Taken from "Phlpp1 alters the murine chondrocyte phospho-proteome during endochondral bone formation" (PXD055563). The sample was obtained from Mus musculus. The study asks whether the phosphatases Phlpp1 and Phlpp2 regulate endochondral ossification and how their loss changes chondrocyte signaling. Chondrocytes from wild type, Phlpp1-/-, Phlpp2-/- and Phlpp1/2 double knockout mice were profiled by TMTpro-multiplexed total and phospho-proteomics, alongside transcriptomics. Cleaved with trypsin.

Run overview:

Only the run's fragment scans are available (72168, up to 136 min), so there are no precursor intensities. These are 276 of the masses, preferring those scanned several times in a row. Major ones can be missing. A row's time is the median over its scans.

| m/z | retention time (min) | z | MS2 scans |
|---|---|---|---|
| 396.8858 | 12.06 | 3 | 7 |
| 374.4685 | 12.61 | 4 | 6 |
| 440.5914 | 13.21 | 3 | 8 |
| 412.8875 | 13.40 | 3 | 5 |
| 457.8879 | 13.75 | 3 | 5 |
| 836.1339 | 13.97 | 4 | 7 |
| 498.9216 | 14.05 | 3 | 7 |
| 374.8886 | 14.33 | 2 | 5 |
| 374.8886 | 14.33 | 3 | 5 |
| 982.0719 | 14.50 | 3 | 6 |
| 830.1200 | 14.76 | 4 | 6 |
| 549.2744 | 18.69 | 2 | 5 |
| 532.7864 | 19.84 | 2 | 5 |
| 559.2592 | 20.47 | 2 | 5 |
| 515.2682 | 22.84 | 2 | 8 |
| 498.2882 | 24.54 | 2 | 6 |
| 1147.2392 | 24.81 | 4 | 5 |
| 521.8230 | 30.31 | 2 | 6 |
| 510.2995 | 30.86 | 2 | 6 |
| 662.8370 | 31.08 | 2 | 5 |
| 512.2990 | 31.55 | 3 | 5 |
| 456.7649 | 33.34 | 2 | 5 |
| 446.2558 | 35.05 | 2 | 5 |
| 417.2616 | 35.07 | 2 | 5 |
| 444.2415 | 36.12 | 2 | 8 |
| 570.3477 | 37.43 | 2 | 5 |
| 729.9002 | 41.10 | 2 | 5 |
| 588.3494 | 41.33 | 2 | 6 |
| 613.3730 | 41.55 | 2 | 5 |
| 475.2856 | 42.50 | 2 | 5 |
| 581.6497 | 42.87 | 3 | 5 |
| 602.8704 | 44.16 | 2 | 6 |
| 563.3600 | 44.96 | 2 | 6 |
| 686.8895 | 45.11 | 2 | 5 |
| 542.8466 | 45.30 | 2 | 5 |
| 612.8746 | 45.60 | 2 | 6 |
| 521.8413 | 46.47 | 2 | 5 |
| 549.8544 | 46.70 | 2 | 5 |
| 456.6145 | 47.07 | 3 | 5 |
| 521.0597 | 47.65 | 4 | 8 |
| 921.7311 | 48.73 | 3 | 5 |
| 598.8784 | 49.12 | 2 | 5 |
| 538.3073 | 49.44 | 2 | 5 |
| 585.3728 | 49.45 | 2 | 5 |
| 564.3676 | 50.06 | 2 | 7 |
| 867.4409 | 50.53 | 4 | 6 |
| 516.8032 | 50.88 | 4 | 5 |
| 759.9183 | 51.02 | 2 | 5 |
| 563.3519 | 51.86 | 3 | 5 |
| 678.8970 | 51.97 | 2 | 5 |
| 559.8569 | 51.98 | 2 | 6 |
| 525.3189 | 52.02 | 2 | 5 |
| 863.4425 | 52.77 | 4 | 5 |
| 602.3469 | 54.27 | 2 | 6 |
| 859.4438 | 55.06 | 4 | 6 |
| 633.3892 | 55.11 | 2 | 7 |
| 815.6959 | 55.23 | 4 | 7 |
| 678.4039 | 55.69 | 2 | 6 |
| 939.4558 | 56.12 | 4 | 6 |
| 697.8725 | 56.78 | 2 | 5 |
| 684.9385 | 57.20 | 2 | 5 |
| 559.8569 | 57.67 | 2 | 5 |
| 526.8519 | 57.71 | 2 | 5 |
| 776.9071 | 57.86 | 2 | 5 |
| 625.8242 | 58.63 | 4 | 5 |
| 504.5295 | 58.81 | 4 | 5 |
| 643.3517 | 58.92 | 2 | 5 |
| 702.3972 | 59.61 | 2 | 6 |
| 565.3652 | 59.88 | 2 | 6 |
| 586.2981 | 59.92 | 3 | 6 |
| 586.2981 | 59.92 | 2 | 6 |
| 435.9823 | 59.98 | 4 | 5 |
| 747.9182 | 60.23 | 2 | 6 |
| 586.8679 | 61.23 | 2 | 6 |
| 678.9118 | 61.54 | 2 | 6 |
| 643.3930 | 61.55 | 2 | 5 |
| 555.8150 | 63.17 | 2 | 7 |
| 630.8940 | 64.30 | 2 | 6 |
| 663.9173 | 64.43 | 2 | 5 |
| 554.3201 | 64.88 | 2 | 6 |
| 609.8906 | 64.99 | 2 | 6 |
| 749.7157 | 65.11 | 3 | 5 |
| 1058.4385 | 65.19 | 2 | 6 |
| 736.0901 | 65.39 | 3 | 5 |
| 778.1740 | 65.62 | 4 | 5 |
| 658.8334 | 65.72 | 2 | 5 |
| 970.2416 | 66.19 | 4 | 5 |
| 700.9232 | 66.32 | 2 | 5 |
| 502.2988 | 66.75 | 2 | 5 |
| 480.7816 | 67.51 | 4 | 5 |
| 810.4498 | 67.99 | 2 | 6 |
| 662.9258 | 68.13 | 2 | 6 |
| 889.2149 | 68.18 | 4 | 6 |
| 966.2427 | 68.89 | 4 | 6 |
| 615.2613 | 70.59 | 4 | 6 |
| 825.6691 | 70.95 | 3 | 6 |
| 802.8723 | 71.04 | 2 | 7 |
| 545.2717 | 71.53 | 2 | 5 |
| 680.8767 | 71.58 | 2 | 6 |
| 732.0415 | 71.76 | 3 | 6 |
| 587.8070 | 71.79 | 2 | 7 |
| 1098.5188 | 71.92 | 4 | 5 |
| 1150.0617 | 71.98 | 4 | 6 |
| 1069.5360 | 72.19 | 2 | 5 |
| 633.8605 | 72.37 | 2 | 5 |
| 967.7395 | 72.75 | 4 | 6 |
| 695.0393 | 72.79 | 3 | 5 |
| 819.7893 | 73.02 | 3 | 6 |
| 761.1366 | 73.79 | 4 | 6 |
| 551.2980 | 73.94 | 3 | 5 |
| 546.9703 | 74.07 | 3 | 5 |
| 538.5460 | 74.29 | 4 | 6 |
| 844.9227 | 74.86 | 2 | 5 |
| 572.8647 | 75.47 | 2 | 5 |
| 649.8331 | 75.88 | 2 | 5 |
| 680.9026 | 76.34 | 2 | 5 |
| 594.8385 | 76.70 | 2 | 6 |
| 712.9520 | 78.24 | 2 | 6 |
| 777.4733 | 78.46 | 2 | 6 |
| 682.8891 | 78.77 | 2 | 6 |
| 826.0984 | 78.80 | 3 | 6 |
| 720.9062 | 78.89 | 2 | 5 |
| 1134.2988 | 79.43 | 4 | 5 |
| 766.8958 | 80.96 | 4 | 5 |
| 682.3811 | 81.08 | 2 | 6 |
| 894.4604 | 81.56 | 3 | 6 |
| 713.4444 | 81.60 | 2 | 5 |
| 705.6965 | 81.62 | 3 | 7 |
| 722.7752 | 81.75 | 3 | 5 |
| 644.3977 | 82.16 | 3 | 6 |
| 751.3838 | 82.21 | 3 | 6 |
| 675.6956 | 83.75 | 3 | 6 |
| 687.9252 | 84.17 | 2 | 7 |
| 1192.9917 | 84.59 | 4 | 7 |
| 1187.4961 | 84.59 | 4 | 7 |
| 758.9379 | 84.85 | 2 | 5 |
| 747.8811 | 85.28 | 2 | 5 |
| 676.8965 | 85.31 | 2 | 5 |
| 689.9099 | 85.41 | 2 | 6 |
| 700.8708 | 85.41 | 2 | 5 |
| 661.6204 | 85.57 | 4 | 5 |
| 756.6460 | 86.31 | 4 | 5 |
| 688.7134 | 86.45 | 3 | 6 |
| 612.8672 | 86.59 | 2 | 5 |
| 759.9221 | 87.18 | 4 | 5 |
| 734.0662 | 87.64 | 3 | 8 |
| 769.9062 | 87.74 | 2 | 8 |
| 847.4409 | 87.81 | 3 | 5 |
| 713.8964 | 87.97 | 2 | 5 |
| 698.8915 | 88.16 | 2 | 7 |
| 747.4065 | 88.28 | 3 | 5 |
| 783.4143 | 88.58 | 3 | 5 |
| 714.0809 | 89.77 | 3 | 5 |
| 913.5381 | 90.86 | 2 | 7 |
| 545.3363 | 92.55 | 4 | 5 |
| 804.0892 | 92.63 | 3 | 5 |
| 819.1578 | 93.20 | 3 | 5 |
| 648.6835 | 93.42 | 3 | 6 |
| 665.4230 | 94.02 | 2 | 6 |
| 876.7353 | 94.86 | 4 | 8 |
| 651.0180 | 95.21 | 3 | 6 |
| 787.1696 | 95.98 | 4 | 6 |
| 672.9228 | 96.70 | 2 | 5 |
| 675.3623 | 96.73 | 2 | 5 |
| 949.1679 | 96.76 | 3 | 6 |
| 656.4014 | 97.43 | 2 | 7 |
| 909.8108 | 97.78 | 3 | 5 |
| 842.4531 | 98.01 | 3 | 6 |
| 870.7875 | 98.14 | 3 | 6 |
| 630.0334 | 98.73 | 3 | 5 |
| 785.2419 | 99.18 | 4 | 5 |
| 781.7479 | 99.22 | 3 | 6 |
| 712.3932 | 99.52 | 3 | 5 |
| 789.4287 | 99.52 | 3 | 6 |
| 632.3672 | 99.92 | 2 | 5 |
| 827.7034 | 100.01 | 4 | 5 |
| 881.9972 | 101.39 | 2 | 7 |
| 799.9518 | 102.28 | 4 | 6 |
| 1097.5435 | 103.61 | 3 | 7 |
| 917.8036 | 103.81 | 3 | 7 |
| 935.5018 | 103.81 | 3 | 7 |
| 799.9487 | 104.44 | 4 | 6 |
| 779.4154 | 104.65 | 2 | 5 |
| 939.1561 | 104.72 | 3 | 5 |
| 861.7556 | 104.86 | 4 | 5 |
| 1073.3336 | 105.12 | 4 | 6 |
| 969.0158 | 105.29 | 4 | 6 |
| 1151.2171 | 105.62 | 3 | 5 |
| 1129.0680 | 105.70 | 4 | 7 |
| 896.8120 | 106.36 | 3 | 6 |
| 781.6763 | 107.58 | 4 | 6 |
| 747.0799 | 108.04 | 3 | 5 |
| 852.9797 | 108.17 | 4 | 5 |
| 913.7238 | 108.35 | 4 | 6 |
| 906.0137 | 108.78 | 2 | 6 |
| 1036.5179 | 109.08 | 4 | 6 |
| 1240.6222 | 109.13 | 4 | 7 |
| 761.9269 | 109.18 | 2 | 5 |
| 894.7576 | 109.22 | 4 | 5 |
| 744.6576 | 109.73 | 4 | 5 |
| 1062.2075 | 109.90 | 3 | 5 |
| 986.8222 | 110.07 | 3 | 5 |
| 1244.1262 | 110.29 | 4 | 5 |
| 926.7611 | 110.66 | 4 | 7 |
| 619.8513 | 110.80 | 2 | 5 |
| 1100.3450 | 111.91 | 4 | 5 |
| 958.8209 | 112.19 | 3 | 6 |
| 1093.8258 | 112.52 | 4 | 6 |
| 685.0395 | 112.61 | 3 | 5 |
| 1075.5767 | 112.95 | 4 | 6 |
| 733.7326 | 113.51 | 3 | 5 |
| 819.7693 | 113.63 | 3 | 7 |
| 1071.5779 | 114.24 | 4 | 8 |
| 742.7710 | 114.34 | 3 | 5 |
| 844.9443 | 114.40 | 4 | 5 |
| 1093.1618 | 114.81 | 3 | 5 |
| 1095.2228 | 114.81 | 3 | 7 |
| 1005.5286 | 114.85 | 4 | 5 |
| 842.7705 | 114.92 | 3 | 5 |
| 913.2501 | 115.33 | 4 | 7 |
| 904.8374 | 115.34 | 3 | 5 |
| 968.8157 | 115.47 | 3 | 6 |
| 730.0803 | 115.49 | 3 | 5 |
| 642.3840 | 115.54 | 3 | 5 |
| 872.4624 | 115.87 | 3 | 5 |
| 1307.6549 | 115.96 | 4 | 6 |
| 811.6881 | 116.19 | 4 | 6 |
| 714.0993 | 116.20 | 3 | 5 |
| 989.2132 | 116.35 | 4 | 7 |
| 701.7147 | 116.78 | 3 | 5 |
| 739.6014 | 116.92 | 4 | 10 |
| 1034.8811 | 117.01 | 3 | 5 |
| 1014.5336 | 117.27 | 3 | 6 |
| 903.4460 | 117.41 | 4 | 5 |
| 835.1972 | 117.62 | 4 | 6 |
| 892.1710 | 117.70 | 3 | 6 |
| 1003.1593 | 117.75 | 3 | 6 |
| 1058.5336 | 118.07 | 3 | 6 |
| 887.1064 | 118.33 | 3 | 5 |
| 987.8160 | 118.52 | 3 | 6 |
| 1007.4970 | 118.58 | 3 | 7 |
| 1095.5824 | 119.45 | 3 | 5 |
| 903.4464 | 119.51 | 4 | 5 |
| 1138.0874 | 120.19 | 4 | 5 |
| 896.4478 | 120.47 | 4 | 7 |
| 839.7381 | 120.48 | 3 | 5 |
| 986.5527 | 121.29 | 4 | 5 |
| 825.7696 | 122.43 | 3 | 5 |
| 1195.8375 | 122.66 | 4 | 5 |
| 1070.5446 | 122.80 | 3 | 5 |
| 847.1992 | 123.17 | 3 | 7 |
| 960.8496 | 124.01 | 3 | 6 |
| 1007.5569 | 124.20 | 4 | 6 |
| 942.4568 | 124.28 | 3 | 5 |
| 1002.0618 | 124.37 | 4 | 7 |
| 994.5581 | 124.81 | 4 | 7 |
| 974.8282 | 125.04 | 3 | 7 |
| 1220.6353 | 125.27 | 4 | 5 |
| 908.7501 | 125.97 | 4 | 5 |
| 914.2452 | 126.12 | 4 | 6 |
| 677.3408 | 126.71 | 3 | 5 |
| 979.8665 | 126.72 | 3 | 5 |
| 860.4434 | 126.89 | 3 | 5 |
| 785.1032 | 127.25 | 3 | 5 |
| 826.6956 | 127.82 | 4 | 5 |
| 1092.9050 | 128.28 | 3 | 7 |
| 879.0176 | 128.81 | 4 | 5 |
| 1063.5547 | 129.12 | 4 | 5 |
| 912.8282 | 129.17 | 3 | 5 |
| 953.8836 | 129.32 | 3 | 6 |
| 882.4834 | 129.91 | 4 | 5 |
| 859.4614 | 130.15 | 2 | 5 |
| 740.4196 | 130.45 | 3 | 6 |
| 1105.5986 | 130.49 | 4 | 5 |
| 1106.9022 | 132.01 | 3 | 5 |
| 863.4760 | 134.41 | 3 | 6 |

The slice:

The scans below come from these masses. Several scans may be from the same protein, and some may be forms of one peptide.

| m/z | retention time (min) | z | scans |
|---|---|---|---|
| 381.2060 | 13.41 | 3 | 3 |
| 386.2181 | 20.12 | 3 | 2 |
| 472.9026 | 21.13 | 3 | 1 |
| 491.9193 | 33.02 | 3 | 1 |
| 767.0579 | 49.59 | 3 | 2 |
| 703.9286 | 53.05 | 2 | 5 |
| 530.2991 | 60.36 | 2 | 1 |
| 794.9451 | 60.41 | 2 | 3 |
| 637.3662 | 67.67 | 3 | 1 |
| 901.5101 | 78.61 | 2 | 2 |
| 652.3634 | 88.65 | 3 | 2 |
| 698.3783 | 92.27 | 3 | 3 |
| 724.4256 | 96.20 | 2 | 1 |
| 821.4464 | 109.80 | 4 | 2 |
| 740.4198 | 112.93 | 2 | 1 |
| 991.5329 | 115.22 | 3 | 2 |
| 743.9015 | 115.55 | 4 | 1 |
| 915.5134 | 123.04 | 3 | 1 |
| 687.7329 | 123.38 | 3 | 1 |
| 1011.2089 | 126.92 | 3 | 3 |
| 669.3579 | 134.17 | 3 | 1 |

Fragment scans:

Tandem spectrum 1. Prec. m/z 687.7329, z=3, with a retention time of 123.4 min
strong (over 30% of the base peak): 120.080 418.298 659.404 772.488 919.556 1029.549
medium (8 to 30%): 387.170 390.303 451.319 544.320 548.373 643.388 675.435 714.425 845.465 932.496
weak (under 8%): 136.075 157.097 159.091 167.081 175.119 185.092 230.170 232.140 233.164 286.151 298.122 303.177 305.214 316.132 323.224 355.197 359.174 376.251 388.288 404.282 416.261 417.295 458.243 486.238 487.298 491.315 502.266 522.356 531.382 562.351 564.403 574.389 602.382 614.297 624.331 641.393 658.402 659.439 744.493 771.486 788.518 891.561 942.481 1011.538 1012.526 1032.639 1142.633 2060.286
Candidate: [TMTpro]-IPSGLFIPSMAVGAIAGR
Estimated confidence: very high, 99%
Other contenders: -
Protein: H(+)/Cl(-) exchange transporter 5 (Clcn5, Q9WVD4)
Annotated peaks: y1 +R 175.119 | y2 +G 232.140 | y3 +A 303.177 | y4 +I 416.261 | y5 +A 487.298 | y6 +G 544.320 | y7 +V 643.388 | y8 +A 714.425 | y9 +M 845.465 | y10 +S 932.496 | y11 +P 1029.549 | y12 +I 1142.633 | b1 +[TMTpro]-I 418.298 | b3 +PS 602.382 | b4 +G 659.404 | b5 +L 772.488 | b6 +F 919.556 | b7 +I 1032.639 | y3-NH3 286.151 | y10-NH3++ 458.243 | y11-H2O 1011.538 | y11-NH3 1012.526 | b4-H2O 641.393 | a1 390.303 | a3 574.389 | a5 744.493 | a6 891.561 | int(VG) 157.097 | int(PS-H2O) 167.081 | int(PS) 185.092 | int(PSM-H2O) 298.122 | int(PSM) 316.132 | int(PSGL) 355.197 | int(MAVG) 359.174 | int(PSMA) 387.170 | int(PSMAV) 486.238 | int(PSGLF) 502.266 | Imm-F 120.080 | whole tag 305.214

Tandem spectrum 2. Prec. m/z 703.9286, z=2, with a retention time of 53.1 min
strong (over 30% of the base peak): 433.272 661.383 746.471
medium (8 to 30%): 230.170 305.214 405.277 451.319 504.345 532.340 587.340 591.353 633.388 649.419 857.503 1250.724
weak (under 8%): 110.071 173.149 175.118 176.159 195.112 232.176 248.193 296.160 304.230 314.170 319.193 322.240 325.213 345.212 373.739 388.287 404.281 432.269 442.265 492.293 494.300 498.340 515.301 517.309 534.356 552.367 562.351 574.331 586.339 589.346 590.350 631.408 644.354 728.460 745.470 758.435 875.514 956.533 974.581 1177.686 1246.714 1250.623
Candidate: [TMTpro]-QVEPPTK[TMTpro]
Estimated confidence: very high, 99%
Other contenders: -
Protein: Elongation factor 1-delta (Eef1d, P57776)
Annotated peaks: y1 +K[TMTpro] 451.319 | y2 +T 552.367 | y3 +P 649.419 | y4 +P 746.471 | y4++ 373.739 | y5 +E 875.514 | y6 +V 974.581 | b1 +[TMTpro]-Q 433.272 | b2 +V 532.340 | b3 +E 661.383 | b4 +P 758.435 | b6 +PT 956.533 | y2-H2O 534.356 | y3-H2O 631.408 | y4-H2O 728.460 | y5-H2O 857.503 | b3-NH3 644.354 | a1 405.277 | a2 504.345 | a3 633.388 | int(PP) 195.112 | int(PPT) 296.160 | whole tag 305.214

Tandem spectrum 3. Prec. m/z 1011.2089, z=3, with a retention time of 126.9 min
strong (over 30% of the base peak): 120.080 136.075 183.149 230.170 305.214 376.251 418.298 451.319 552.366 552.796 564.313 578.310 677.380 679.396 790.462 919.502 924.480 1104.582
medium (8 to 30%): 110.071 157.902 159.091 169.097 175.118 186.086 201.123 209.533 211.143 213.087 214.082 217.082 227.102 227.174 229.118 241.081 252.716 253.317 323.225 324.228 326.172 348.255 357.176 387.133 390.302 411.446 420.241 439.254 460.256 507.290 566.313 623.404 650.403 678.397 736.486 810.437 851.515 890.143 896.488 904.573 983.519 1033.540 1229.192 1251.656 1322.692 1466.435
Candidate: [TMTpro]-ASDVLENAFAPLLDEQYDLATK[TMTpro]
Estimated confidence: very high, 99%
Other contenders: -
Protein: Golgi phosphoprotein 3 (Golph3, Q9CRA5)
Annotated peaks: y1 +K[TMTpro] 451.319 | y2 +T 552.366 | y3 +A 623.404 | y4 +L 736.486 | y5 +D 851.515 | b1 +[TMTpro]-A 376.251 | b3 +SD 578.310 | b4 +V 677.380 | b5 +L 790.462 | b6 +E 919.502 | b7 +N 1033.540 | b8 +A 1104.582 | b9 +F 1251.656 | b10 +A 1322.692 | a1 348.255 | int(AP) 169.097 | int(PL-CO) 183.149 | int(NA) 186.086 | int(LD-CO) 201.123 | int(PL) 211.143 | int(LL) 227.174 | int(LD) 229.118 | int(PLL) 324.228 | int(LEN) 357.176 | int(PLLD) 439.254 | Imm-F 120.080 | Imm-Y 136.075 | whole tag 305.214

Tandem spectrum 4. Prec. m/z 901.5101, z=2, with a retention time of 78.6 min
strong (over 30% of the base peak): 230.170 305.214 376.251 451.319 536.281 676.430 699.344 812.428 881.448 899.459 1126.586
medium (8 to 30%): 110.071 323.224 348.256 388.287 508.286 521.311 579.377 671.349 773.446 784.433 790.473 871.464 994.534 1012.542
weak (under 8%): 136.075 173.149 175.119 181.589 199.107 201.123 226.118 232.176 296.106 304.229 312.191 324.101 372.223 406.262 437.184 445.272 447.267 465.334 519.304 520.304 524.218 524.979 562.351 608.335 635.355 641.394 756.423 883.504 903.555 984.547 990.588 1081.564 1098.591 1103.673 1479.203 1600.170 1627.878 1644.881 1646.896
Candidate: [TMTpro]-AC[Carbamidomethyl]YLSINPQK[TMTpro]
Estimated confidence: very high, 99%
Other contenders: -
Protein: Beta-centractin (Actr1b, Q8R5C5) (or a close relative)
Annotated peaks: y1 +K[TMTpro] 451.319 | y2 +Q 579.377 | y3 +P 676.430 | y4 +N 790.473 | y5 +I 903.555 | y6 +S 990.588 | y7 +L 1103.673 | b1 +[TMTpro]-A 376.251 | b2 +C[Carbamidomethyl] 536.281 | b3 +Y 699.344 | b4 +L 812.428 | b5 +S 899.459 | b6 +I 1012.542 | b7 +N 1126.586 | y2-NH3 562.351 | y4-NH3 773.446 | b5-H2O 881.448 | b6-H2O 994.534 | a1 348.256 | a2 508.286 | a3 671.349 | a4 784.433 | a5 871.464 | a6 984.547 | a7 1098.591 | int(LS) 201.123 | int(PQ) 226.118 | int(C[Carbamidomethyl]Y-CO) 296.106 | int(C[Carbamidomethyl]Y) 324.101 | int(C[Carbamidomethyl]YL) 437.184 | int(C[Carbamidomethyl]YLS) 524.218 | Imm-Y 136.075 | whole tag 305.214

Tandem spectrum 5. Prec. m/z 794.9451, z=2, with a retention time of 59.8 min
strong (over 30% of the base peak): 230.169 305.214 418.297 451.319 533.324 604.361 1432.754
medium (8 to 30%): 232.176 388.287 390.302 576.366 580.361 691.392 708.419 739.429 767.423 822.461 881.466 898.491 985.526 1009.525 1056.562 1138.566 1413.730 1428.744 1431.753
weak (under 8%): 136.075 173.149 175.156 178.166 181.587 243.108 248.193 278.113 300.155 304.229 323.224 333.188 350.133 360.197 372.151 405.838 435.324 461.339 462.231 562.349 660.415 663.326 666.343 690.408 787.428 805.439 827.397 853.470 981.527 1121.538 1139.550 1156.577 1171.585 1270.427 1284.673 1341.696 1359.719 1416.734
Candidate: [TMTpro]-LDAYNQEK[TMTpro]
Estimated confidence: very high, 99%
Other contenders: -
Protein: Farnesyl pyrophosphate synthase (Fdps, Q920E5)
Annotated peaks: y1 +K[TMTpro] 451.319 | y2 +E 580.361 | y3 +Q 708.419 | y4 +N 822.461 | y5 +Y 985.526 | y6 +A 1056.562 | y7 +D 1171.585 | b1 +[TMTpro]-L 418.297 | b2 +D 533.324 | b3 +A 604.361 | b4 +Y 767.423 | b5 +N 881.466 | b6 +Q 1009.525 | b7 +E 1138.566 | y2-H2O 562.349 | y3-H2O 690.408 | y3-NH3 691.392 | y4-NH3 805.439 | b7-NH3 1121.538 | a1 390.302 | a3 576.366 | a4 739.429 | a5 853.470 | a6 981.527 | int(NQ) 243.108 | int(YN) 278.113 | int(DAY) 350.133 | int(NQE) 372.151 | Imm-Y 136.075 | whole tag 305.214

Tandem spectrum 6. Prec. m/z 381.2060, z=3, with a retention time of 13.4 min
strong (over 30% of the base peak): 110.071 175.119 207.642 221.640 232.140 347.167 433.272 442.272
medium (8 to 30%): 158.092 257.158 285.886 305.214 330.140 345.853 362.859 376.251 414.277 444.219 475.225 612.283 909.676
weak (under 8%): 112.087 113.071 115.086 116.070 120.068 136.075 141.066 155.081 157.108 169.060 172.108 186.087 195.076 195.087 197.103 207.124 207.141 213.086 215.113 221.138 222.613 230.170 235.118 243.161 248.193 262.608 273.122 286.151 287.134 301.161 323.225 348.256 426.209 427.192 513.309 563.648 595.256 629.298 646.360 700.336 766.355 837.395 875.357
Candidate: unidentified

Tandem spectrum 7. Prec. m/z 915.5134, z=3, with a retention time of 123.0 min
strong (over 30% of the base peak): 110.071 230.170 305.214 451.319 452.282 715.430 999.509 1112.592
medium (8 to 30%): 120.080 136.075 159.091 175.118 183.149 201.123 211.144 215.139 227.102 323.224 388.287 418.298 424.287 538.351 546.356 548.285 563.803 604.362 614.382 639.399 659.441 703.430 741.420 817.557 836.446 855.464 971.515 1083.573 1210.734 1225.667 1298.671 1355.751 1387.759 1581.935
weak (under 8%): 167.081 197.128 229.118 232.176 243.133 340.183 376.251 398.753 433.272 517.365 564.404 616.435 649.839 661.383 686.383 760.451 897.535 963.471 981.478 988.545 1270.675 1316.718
Candidate: [TMTpro]-FPETGYLWHVPLTFITSK[TMTpro]
Estimated confidence: very high, 99%
Other contenders: -
Protein: Endoplasmic reticulum aminopeptidase 1 (Erap1, Q9EQH2)
Annotated peaks: y1 +K[TMTpro] 451.319 | y2 +S 538.351 | y3 +T 639.399 | y8 1210.734 | b1 +[TMTpro]-F 452.282 | b5 836.446 | b6 +Y 999.509 | b7 +L 1112.592 | b8 +W 1298.671 | a1 424.287 | a6 971.515 | a8 1270.675 | int(PL-CO) 183.149 | int(VP) 197.128 | int(PL) 211.144 | int(LT) 215.139 | int(PE) 227.102 | Imm-H 110.071 | Imm-F 120.080 | Imm-Y 136.075 | Imm-W 159.091 | whole tag 305.214
Probable second peptide in the scan: [TMTpro]-QLLHSC[Carbamidomethyl]TVIATNILLVDEIMR (3+, m/z 915.18): y1 175.118 | b2 546.356 | y4 548.285 | b3 659.441 | y8 988.545 | y11 1316.718 | y12 1387.759

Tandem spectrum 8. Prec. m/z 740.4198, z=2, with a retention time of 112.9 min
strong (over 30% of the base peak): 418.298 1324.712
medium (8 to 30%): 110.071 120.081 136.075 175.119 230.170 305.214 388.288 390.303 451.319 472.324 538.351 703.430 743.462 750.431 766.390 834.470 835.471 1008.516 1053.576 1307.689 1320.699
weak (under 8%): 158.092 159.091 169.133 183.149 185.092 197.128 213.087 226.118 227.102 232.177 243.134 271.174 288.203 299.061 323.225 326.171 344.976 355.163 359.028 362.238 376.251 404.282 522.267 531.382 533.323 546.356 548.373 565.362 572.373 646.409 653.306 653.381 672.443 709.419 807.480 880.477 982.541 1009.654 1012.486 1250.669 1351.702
Candidate: [TMTpro]-GC[Carbamidomethyl]MLIELALR
Estimated confidence: high, 90%
Other contenders: -
Protein: Golgi phosphoprotein 3 (Golph3, Q9CRA5)
Annotated peaks: y1 +R 175.119 | y2 +L 288.203 | y4 +LA 472.324 | b1 +[TMTpro]-G 362.238 | b2 +C[Carbamidomethyl] 522.267 | b3 +M 653.306 | b4 +L 766.390 | b6 +IE 1008.516 | y1-NH3 158.092 | y2-NH3 271.174 | whole tag 305.214
Probable second peptide in the scan: [TMTpro]-ILDGMFAVC[Carbamidomethyl]GVPDSK[TMTpro] (3+, m/z 739.73): y1 451.319 | b2 531.382 | y2 538.351 | b3 646.409 | y3 653.381 | b4 703.430 | y4 750.431 | b5 834.470

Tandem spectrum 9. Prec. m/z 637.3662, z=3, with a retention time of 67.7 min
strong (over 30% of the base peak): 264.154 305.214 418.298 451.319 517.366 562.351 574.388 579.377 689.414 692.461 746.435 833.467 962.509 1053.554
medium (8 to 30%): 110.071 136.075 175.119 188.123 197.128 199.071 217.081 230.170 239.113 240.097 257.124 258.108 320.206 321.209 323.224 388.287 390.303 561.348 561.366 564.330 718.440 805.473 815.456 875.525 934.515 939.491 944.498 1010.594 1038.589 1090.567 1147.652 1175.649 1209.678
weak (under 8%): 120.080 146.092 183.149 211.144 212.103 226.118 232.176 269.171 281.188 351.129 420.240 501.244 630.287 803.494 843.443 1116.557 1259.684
Candidate: [TMTpro]-IVGN[Deamidated]GSEQQLQK[TMTpro]
Estimated confidence: very high, 99%
Other contenders: -
Protein: Rab GTPase-activating protein 1 (Rabgap1, A2AWA9)
Annotated peaks: y1 +K[TMTpro] 451.319 | y2 +Q 579.377 | y3 +L 692.461 | b1 +[TMTpro]-I 418.298 | b2 +V 517.366 | b3 +G 574.388 | b4 +N[Deamidated] 689.414 | b5 +G 746.435 | b6 +S 833.467 | b7 +E 962.509 | b8 +Q 1090.567 | y2-H2O 561.366 | y2-NH3 562.351 | y4-NH3 803.494 | b6-H2O 815.456 | b7-H2O 944.498 | a1 390.303 | a5 718.440 | a6 805.473 | a7 934.515 | int(SE-H2O) 199.071 | int(SE) 217.081 | int(EQ-H2O) 240.097 | int(QQ) 257.124 | int(EQ) 258.108 | whole tag 305.214

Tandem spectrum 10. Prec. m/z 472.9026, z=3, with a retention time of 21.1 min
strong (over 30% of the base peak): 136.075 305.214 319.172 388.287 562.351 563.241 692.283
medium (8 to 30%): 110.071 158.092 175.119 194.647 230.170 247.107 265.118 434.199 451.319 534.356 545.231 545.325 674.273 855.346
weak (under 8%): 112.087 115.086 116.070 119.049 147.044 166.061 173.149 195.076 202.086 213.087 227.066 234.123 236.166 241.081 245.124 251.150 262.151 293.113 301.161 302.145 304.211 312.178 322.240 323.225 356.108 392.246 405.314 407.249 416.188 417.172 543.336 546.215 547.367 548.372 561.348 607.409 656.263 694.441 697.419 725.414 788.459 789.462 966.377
Candidate: K[TMTpro]EYEEDGSR
Estimated confidence: moderate, 80%
Other contenders: [TMTpro]-KEYEEDGSR, very low, 20%
Protein: Beta-centractin (Actr1b, Q8R5C5)
Annotated peaks under the best match: y1 +R 175.119 | y2 +S 262.151 | y3 +G 319.172 | y4 +D 434.199 | y5 +E 563.241 | y6 +E 692.283 | y7 +Y 855.346 | b2 +K[TMTpro]E 562.351 | b3 +Y 725.414 | y1-NH3 158.092 | y2-NH3 245.124 | y3-H2O 301.161 | y3-NH3 302.145 | y4-H2O 416.188 | y4-NH3 417.172 | y5-H2O 545.231 | y5-NH3 546.215 | y6-H2O 674.273 | y8-H2O 966.377 | b2-NH3 545.325 | a1 405.314 | a2 534.356 | a3 697.419 | int(EY-CO) 265.118 | int(EY) 293.113 | Imm-R-NH3 112.087 | Imm-Y 136.075 | whole tag 305.214

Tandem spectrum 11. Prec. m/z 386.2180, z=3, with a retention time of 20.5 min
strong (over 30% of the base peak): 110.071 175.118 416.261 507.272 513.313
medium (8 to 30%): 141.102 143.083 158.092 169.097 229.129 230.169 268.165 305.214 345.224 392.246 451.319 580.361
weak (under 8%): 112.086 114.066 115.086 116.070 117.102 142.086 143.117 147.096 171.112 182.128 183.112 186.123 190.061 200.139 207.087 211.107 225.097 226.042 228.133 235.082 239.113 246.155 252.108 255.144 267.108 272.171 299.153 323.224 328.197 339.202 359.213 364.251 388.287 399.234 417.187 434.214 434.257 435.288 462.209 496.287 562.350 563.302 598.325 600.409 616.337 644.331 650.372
Candidate: [TMTpro]-SDHPAVAR
Estimated confidence: very high, 99%
Other contenders: -
Protein: Platelet-derived growth factor receptor alpha (Pdgfra, P26618)
Annotated peaks: y1 +R 175.118 | y2 +A 246.155 | y3 +V 345.224 | y4 +A 416.261 | y5 +P 513.313 | y6 +H 650.372 | b1 +[TMTpro]-S 392.246 | b2 +D 507.272 | b3 +H 644.331 | y1-NH3 158.092 | y2-NH3 229.129 | y3-NH3 328.197 | y4-NH3 399.234 | y5-NH3 496.287 | a1 364.251 | a3 616.337 | int(PA-CO) 141.102 | int(AV-CO) 143.117 | int(PA) 169.097 | int(AV) 171.112 | int(PAV) 268.165 | int(PAVA) 339.202 | Imm-H 110.071 | Imm-R-NH3 112.086 | whole tag 305.214

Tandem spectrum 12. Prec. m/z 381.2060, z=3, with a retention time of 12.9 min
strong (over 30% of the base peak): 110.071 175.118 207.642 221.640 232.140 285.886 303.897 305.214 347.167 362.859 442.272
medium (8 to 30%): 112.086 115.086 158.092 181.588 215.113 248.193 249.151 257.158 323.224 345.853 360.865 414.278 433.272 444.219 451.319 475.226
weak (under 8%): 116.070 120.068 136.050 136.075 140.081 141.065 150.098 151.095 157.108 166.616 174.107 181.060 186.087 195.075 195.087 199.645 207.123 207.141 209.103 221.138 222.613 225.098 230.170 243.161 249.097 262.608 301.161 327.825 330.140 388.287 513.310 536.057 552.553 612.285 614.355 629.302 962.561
Candidate: unidentified

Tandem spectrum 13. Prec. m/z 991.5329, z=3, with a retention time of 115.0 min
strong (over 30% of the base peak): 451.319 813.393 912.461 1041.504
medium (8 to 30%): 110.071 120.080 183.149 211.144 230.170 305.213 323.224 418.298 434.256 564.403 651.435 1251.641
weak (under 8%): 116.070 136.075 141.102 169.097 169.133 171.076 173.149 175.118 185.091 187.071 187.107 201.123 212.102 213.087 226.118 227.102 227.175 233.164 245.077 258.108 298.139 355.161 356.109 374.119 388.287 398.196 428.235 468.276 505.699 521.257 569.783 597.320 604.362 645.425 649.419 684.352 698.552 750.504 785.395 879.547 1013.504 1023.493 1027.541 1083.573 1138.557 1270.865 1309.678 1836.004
Candidate: [TMTpro]-EYSEVEPIILSVGEEDEVSIK[TMTpro]
Estimated confidence: very high, 99%
Other contenders: -
Protein: GDP-L-fucose synthase (Gfus, P23591)
Annotated peaks: y1 +K[TMTpro] 451.319 | y2 +I 564.403 | y3 +S 651.435 | y4 +V 750.504 | y5 +E 879.547 | y9 1309.678 | b1 +[TMTpro]-E 434.256 | b2 +Y 597.320 | b3 +S 684.352 | b4 +E 813.393 | b5 +V 912.461 | b6 +E 1041.504 | b7 +P 1138.557 | b8 +I 1251.641 | b6-H2O 1023.493 | a4 785.395 | a6 1013.504 | int(SV-H2O) 169.097 | int(PI-CO) 183.149 | int(GE) 187.071 | int(SV) 187.107 | int(LS) 201.123 | int(PI) 211.144 | int(EP) 227.102 | int(II) 227.175 | int(ED) 245.077 | int(EED-H2O) 356.109 | int(EED) 374.119 | Imm-Y 136.075 | whole tag 305.213

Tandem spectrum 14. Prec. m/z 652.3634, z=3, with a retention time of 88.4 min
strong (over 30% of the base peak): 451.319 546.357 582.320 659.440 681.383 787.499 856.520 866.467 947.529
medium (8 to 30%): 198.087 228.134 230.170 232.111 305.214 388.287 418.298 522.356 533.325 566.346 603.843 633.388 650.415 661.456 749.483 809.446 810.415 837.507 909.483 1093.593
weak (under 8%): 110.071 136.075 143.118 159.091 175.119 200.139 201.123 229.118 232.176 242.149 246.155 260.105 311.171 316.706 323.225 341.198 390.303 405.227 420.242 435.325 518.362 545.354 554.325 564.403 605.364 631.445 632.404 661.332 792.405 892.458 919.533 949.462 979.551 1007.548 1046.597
Candidate: [TMTpro]-LQIQC[Carbamidomethyl]VVEDDK[TMTpro]
Estimated confidence: very high, 99%
Other contenders: -
Protein: Elongation factor 1-delta (Eef1d, P57776) (or a close relative)
Annotated peaks: y1 +K[TMTpro] 451.319 | y2 +D 566.346 | y4 +ED 810.415 | y5 +V 909.483 | b1 +[TMTpro]-L 418.298 | b2 +Q 546.357 | b3 +I 659.440 | b4 +Q 787.499 | b5 +C[Carbamidomethyl] 947.529 | b6 +V 1046.597 | y4-H2O 792.405 | y5-NH3 892.458 | a1 390.303 | a2 518.362 | a3 631.445 | a5 919.533 | int(VE-CO) 201.123 | int(VE) 229.118 | int(C[Carbamidomethyl]V-CO) 232.111 | int(QI) 242.149 | int(C[Carbamidomethyl]V) 260.105 | whole tag 305.214
Probable second peptide in the scan: [TMTpro]-NYVQGINLVQAK[TMTpro] (3+, m/z 652.39): y2 522.356 | b2 582.320 | y3 650.415 | y4 749.483 | b4 809.446 | b5 866.467 | b6 979.551 | b7 1093.593

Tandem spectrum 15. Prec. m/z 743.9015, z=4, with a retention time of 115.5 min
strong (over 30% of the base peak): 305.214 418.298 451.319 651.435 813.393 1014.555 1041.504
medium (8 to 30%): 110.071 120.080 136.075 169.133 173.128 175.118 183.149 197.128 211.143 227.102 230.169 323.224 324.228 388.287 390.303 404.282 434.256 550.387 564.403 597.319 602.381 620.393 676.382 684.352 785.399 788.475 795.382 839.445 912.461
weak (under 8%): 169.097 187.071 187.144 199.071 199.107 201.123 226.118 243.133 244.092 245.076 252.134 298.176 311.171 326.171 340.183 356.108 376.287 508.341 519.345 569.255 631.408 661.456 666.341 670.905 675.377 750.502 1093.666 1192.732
The same neutral mass as scan 13, at another charge. Recurring here: scan 13's b3, b4, b5, b6, y1, y2, y3 and y4.
Candidate: [TMTpro]-EYSEVEPIILSVGEEDEVSIK[TMTpro]
Estimated confidence: very high, 99%
Other contenders: -
Protein: GDP-L-fucose synthase (Gfus, P23591)
Annotated peaks: y1 +K[TMTpro] 451.319 | y2 +I 564.403 | y3 +S 651.435 | y4 +V 750.502 | b1 +[TMTpro]-E 434.256 | b2 +Y 597.319 | b3 +S 684.352 | b4 +E 813.393 | b5 +V 912.461 | b6 +E 1041.504 | b3-H2O 666.341 | b4-H2O 795.382 | a4 785.399 | int(LS-CO) 173.128 | int(PI-CO) 183.149 | int(GE) 187.071 | int(EP-CO) 199.107 | int(LS) 201.123 | int(PI) 211.143 | int(EP) 227.102 | int(ED) 245.076 | int(PII) 324.228 | int(VEP) 326.171 | int(EPI) 340.183 | Imm-Y 136.075 | whole tag 305.214

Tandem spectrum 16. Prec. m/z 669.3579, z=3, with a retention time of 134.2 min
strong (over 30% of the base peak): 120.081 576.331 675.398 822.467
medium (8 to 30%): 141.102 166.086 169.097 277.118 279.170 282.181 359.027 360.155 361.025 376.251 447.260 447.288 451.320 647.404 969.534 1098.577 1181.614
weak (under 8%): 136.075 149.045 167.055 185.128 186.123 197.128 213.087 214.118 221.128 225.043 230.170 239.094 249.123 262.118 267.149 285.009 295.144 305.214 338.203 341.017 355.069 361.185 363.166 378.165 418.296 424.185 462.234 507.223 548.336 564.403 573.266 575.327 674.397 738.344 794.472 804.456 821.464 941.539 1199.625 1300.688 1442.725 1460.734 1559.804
Candidate: [TMTpro]-AAEVFFETFNVPALF
Estimated confidence: very high, 99%
Other contenders: -
Protein: Beta-centractin (Actr1b, Q8R5C5) (or a close relative)
Annotated peaks: y1 +F 166.086 | y2 +L 279.170 | y4 +PA 447.260 | b1 +[TMTpro]-A 376.251 | b2 +A 447.288 | b3 +E 576.331 | b4 +V 675.398 | b5 +F 822.467 | b6 +F 969.534 | b7 +E 1098.577 | b8 +T 1199.625 | b10 +FN 1460.734 | b11 +V 1559.804 | b5-H2O 804.456 | b8-H2O 1181.614 | b10-H2O 1442.725 | a3 548.336 | a4 647.404 | a5 794.472 | a6 941.539 | int(PA-CO) 141.102 | int(PA) 169.097 | int(AL) 185.128 | int(NV-CO) 186.123 | int(VP) 197.128 | int(NV) 214.118 | int(TF-CO) 221.128 | int(TF) 249.123 | int(FN) 262.118 | int(FF-CO) 267.149 | int(FE) 277.118 | int(PAL) 282.181 | int(FF) 295.144 | int(FET-H2O) 360.155 | int(FNV) 361.185 | int(TFN) 363.166 | int(FET) 378.165 | int(FFE) 424.185 | int(TFNV) 462.234 | Imm-F 120.081 | whole tag 305.214

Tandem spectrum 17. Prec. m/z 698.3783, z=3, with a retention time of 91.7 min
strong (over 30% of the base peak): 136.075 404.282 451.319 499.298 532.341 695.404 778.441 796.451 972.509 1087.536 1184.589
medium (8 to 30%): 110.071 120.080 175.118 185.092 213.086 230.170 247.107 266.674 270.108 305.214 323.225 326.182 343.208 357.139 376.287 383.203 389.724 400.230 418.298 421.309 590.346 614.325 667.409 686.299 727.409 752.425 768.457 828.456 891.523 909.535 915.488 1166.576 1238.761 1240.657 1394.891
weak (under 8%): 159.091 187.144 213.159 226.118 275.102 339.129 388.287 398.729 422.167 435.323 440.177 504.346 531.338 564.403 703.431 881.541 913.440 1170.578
Candidate: [TMTpro]-VQYTLPDGSTLDVGPAR
Estimated confidence: very high, 99%
Other contenders: -
Protein: Beta-centractin (Actr1b, Q8R5C5)
Annotated peaks: y1 +R 175.118 | y3 +PA 343.208 | y4 +G 400.230 | y5 +V 499.298 | y6 +D 614.325 | y7 +L 727.409 | y8 +T 828.456 | y9 +S 915.488 | y10 +G 972.509 | y11 +D 1087.536 | y12 +P 1184.589 | b1 +[TMTpro]-V 404.282 | b2 +Q 532.341 | b3 +Y 695.404 | b4 +T 796.451 | b5 +L 909.535 | y3-NH3 326.182 | y4-NH3 383.203 | y12-H2O 1166.576 | b4-H2O 778.441 | b5-H2O 891.523 | a1 376.287 | a2 504.346 | a3 667.409 | a4 768.457 | a5 881.541 | int(PD-CO) 185.092 | int(PD) 213.086 | int(GPA) 226.118 | int(PDG) 270.108 | int(PDGS) 357.139 | Imm-Y 136.075 | whole tag 305.214

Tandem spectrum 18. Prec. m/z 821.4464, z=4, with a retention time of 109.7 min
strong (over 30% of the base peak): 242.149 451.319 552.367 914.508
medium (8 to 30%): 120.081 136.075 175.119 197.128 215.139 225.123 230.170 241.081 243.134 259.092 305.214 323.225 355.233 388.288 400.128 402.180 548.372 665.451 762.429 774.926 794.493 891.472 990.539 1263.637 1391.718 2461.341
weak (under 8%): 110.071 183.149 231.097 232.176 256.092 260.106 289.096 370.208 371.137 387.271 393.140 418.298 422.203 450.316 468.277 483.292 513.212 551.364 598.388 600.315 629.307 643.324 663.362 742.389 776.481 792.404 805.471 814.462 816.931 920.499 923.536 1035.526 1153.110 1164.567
Candidate: LQIQC[Carbamidomethyl]VVEDDK[TMTpro]VGTDLLEEEITK[TMTpro]
Estimated confidence: very high, 99%
Other contenders: -
Protein: Elongation factor 1-delta (Eef1d, P57776)
Annotated peaks: y1 +K[TMTpro] 451.319 | y2 +T 552.367 | y3 +I 665.451 | y4 +E 794.493 | y5 +E 923.536 | b2 +LQ 242.149 | b3 +I 355.233 | b4 +Q 483.292 | b5 +C[Carbamidomethyl] 643.324 | b6 +V 742.389 | b11++ 816.931 | y4-H2O 776.481 | b2-NH3 225.123 | int(IT-H2O) 197.128 | int(IT) 215.139 | int(EE-CO) 231.097 | int(EE-H2O) 241.081 | int(LE) 243.134 | int(EE) 259.092 | int(C[Carbamidomethyl]V) 260.106 | int(QC[Carbamidomethyl]) 289.096 | int(QIQ) 370.208 | int(IQC[Carbamidomethyl]) 402.180 | int(DDK[TMTpro]) 663.362 | int(DDK[TMTpro]V) 762.429 | int(EDDK[TMTpro]) 792.404 | whole tag 305.214

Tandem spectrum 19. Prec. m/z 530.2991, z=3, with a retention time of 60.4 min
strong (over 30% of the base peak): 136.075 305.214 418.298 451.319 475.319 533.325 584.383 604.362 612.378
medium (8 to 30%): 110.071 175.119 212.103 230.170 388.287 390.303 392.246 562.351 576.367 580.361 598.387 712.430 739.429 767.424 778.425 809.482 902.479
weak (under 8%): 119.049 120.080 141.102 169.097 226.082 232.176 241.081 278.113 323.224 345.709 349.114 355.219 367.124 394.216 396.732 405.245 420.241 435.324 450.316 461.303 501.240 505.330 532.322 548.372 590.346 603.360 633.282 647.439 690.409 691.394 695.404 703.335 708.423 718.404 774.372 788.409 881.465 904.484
Same neutral mass as scan 5, at another charge. The peaks in common include scan 5's b1, b2, b3, b4, b5, y1, y2 and y3.
Candidate: [TMTpro]-LDAYNQEK[TMTpro]
Estimated confidence: very high, 99%
Other contenders: -
Protein: Farnesyl pyrophosphate synthase (Fdps, Q920E5)
Annotated peaks: y1 +K[TMTpro] 451.319 | y2 +E 580.361 | y3 +Q 708.423 | b1 +[TMTpro]-L 418.298 | b2 +D 533.325 | b3 +A 604.362 | b4 +Y 767.424 | b5 +N 881.465 | y2-H2O 562.351 | y3-H2O 690.409 | y3-NH3 691.394 | y3-H2O++ 345.709 | a1 390.303 | a2 505.330 | a3 576.367 | a4 739.429 | int(YN) 278.113 | Imm-Y 136.075 | whole tag 305.214

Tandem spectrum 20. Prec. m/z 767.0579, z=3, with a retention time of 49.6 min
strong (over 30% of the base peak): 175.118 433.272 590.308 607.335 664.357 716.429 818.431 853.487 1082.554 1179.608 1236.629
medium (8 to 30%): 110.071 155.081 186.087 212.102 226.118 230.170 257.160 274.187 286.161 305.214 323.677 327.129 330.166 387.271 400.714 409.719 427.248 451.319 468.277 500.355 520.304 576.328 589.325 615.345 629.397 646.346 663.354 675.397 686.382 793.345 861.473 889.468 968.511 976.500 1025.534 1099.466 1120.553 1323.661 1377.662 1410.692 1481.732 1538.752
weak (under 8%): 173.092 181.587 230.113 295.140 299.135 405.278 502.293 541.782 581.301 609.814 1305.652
Candidate: [TMTpro]-QSSGPGASSGPGGDHSELIVR
Estimated confidence: very high, 99%
Other contenders: -
Protein: a variant or close relative of Elongation factor 1-delta (Eef1d, P57776)
Annotated peaks: y1 +R 175.118 | y2 +V 274.187 | y3 +I 387.271 | y4 +L 500.355 | y5 +E 629.397 | y6 +S 716.429 | y7 +H 853.487 | y7++ 427.248 | y8 +D 968.511 | y9 +G 1025.534 | y10 +G 1082.554 | y10++ 541.782 | y11 +P 1179.608 | y11++ 590.308 | y12 +G 1236.629 | y13 +S 1323.661 | y14 +S 1410.692 | y15 +A 1481.732 | y16 +G 1538.752 | b1 +[TMTpro]-Q 433.272 | b2 +S 520.304 | b3 +S 607.335 | b4 +G 664.357 | b6 +PG 818.431 | b7 +A 889.468 | b8 +S 976.500 | b10 +SG 1120.553 | y2-NH3 257.160 | y11-H2O++ 581.301 | y12-H2O++ 609.814 | y13-H2O 1305.652 | b2-H2O 502.293 | b3-H2O 589.325 | b4-H2O 646.346 | a1 405.278 | a7 861.473 | int(GP) 155.081 | int(GPG) 212.102 | int(PGA) 226.118 | int(SGPG) 299.135 | int(PGGD) 327.129 | int(SEL) 330.166 | Imm-H 110.071 | whole tag 305.214

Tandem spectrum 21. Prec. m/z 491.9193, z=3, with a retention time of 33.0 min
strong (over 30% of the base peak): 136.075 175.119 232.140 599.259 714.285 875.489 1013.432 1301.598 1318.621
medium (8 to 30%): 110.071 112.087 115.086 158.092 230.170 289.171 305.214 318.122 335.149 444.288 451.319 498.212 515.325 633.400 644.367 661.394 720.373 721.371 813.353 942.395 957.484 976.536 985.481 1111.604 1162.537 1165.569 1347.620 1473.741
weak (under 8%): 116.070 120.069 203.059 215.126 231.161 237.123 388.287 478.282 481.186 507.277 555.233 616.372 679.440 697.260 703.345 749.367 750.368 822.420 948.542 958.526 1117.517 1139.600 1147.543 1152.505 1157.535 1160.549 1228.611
Candidate: [TMTpro]-RAEVDTYC[Carbamidomethyl]R
Estimated confidence: very high, 99%
Other contenders: -
Protein: MHC class II antigen E beta (H2-Eb1, A0A2Z4T259)
Annotated peaks: y1 +R 175.119 | y2 +C[Carbamidomethyl] 335.149 | y3 +Y 498.212 | y4 +T 599.259 | y5 +D 714.285 | y6 +V 813.353 | y7 +E 942.395 | y8 +A 1013.432 | b1++ +[TMTpro]-R 231.161 | b3 +AE 661.394 | b5 +VD 875.489 | b6 +T 976.536 | b7 +Y 1139.600 | y1-NH3 158.092 | y2-NH3 318.122 | y3-NH3 481.186 | y5-NH3 697.260 | b2-NH3 515.325 | b3-NH3 644.367 | b6-H2O 958.526 | a3 633.400 | a6 948.542 | a7 1111.604 | precursor 1473.741 | Imm-R-NH3 112.087 | Imm-Y 136.075 | whole tag 305.214

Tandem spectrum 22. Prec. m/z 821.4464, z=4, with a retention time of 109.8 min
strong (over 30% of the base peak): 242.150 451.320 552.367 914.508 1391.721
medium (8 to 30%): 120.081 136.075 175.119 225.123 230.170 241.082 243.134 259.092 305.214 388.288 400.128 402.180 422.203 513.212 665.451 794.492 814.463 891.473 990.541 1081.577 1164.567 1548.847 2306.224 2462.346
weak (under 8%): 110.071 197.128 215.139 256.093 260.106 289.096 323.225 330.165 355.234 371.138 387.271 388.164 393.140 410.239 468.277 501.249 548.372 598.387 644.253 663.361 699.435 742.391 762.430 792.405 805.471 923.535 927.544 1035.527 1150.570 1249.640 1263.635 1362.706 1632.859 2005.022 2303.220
The same precursor as scan 18 and at about the same time. Recurring here: that scan's b2, b3, b6, y1, y2, y3, y4 and y5.
Candidate: LQIQC[Carbamidomethyl]VVEDDK[TMTpro]VGTDLLEEEITK[TMTpro]
Estimated confidence: high, 90%
Other contenders: -
Protein: Elongation factor 1-delta (Eef1d, P57776)
Annotated peaks: y1 +K[TMTpro] 451.320 | y2 +T 552.367 | y3 +I 665.451 | y4 +E 794.492 | y5 +E 923.535 | b2 +LQ 242.150 | b3 +I 355.234 | b6 +QC[Carbamidomethyl]V 742.391 | b11 1632.859 | b15 2005.022 | b2-NH3 225.123 | int(IT-H2O) 197.128 | int(IT) 215.139 | int(EE-H2O) 241.082 | int(LE) 243.134 | int(EE) 259.092 | int(C[Carbamidomethyl]V) 260.106 | int(QC[Carbamidomethyl]) 289.096 | int(TDL) 330.165 | int(QC[Carbamidomethyl]V) 388.164 | int(IQC[Carbamidomethyl]) 402.180 | int(IQC[Carbamidomethyl]V) 501.249 | int(DDK[TMTpro]) 663.361 | int(DDK[TMTpro]V) 762.430 | int(EDDK[TMTpro]) 792.405 | whole tag 305.214

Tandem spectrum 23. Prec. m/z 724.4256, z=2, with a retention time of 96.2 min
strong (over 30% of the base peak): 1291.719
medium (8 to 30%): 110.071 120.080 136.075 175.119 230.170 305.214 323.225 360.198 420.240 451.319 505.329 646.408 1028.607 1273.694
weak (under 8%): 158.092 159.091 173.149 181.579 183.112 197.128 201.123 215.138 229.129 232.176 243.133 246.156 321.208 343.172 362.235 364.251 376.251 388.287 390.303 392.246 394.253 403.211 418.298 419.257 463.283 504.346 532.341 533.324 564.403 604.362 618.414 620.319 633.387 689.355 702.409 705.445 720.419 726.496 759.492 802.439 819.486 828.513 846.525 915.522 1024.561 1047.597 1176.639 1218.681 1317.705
Candidate: [TMTpro]-DLIISIENAR
Estimated confidence: very high, 99%
Other contenders: -
Protein: H(+)/Cl(-) exchange transporter 5 (Clcn5, Q9WVD4)
Annotated peaks: y1 +R 175.119 | y2 +A 246.156 | y3 +N 360.198 | y6 +SIE 689.355 | y7 +I 802.439 | y8 +I 915.522 | y9 +L 1028.607 | b1 +[TMTpro]-D 420.240 | b2 +L 533.324 | b3 +I 646.408 | b4 +I 759.492 | b5 +S 846.525 | y1-NH3 158.092 | y2-NH3 229.129 | y3-NH3 343.172 | b5-H2O 828.513 | a1 392.246 | a2 505.329 | a3 618.414 | whole tag 305.214
Probable second peptide in the scan: [TMTpro]-SLLSNLDEIK[TMTpro]K[TMTpro] (3+, m/z 724.79): y1 451.319 | b4 705.445 | b5 819.486 | b7 1047.597 | b8 1176.639

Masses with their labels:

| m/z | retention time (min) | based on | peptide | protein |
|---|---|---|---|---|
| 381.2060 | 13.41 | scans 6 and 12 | no label | - |
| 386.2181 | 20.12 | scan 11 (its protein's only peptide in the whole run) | [TMTpro]-SDHPAVAR | Pdgfra (rests on one peptide) |
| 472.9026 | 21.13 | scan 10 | K[TMTpro]EYEEDGSR (site uncertain) | Actr1b |
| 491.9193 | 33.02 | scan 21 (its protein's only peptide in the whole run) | [TMTpro]-RAEVDTYC[Carbamidomethyl]R | H2-Eb1 (rests on one peptide) |
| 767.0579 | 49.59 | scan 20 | [TMTpro]-QSSGPGASSGPGGDHSELIVR | a variant or close relative of Eef1d |
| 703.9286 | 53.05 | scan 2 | [TMTpro]-QVEPPTK[TMTpro] | Eef1d |
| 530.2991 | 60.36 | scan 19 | [TMTpro]-LDAYNQEK[TMTpro] | Fdps |
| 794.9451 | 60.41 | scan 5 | [TMTpro]-LDAYNQEK[TMTpro] | Fdps |
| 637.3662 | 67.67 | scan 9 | [TMTpro]-IVGN[Deamidated]GSEQQLQK[TMTpro] | Rabgap1 |
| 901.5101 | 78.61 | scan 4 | [TMTpro]-AC[Carbamidomethyl]YLSINPQK[TMTpro] | Actr1b (or a close relative) |
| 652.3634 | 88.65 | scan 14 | [TMTpro]-LQIQC[Carbamidomethyl]VVEDDK[TMTpro] | Eef1d (or a close relative) |
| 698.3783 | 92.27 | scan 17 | [TMTpro]-VQYTLPDGSTLDVGPAR | Actr1b |
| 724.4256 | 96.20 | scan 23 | [TMTpro]-DLIISIENAR | Clcn5 |
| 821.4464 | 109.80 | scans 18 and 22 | LQIQC[Carbamidomethyl]VVEDDK[TMTpro]VGTDLLEEEITK[TMTpro] | Eef1d |
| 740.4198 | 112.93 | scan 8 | [TMTpro]-GC[Carbamidomethyl]MLIELALR | Golph3 |
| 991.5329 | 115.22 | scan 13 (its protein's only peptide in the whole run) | [TMTpro]-EYSEVEPIILSVGEEDEVSIK[TMTpro] | Gfus (rests on one peptide) |
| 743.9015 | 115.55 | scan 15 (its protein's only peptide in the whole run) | [TMTpro]-EYSEVEPIILSVGEEDEVSIK[TMTpro] | Gfus (rests on one peptide) |
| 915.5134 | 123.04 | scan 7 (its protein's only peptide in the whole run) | [TMTpro]-FPETGYLWHVPLTFITSK[TMTpro] | Erap1 (rests on one peptide) |
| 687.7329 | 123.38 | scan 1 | [TMTpro]-IPSGLFIPSMAVGAIAGR | Clcn5 |
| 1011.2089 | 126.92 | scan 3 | [TMTpro]-ASDVLENAFAPLLDEQYDLATK[TMTpro] | Golph3 |
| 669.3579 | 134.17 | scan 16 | [TMTpro]-AAEVFFETFNVPALF | Actr1b (or a close relative) |

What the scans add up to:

- Scans 1 and 23: 2 peptides of H(+)/Cl(-) exchange transporter 5 (Clcn5, Q9WVD4). These scans cover residues 520-537 and 709-718 of its 816 residues.
- Scans 2, 14, 18, 20 and 22: 4 peptides of Elongation factor 1-delta (Eef1d, P57776) or of its close relatives.
- Scans 3 and 8: 2 peptides of Golgi phosphoprotein 3 (Golph3, Q9CRA5). These scans cover residues 91-100 and 245-266 of its 298 residues.
- Scans 4, 10, 16 and 17: 4 peptides of Beta-centractin (Actr1b, Q8R5C5). These scans cover residues 124-138, 221-230, 239-255 and 361-369 of its 376 residues. 2 of the peptides could also come from a close relative.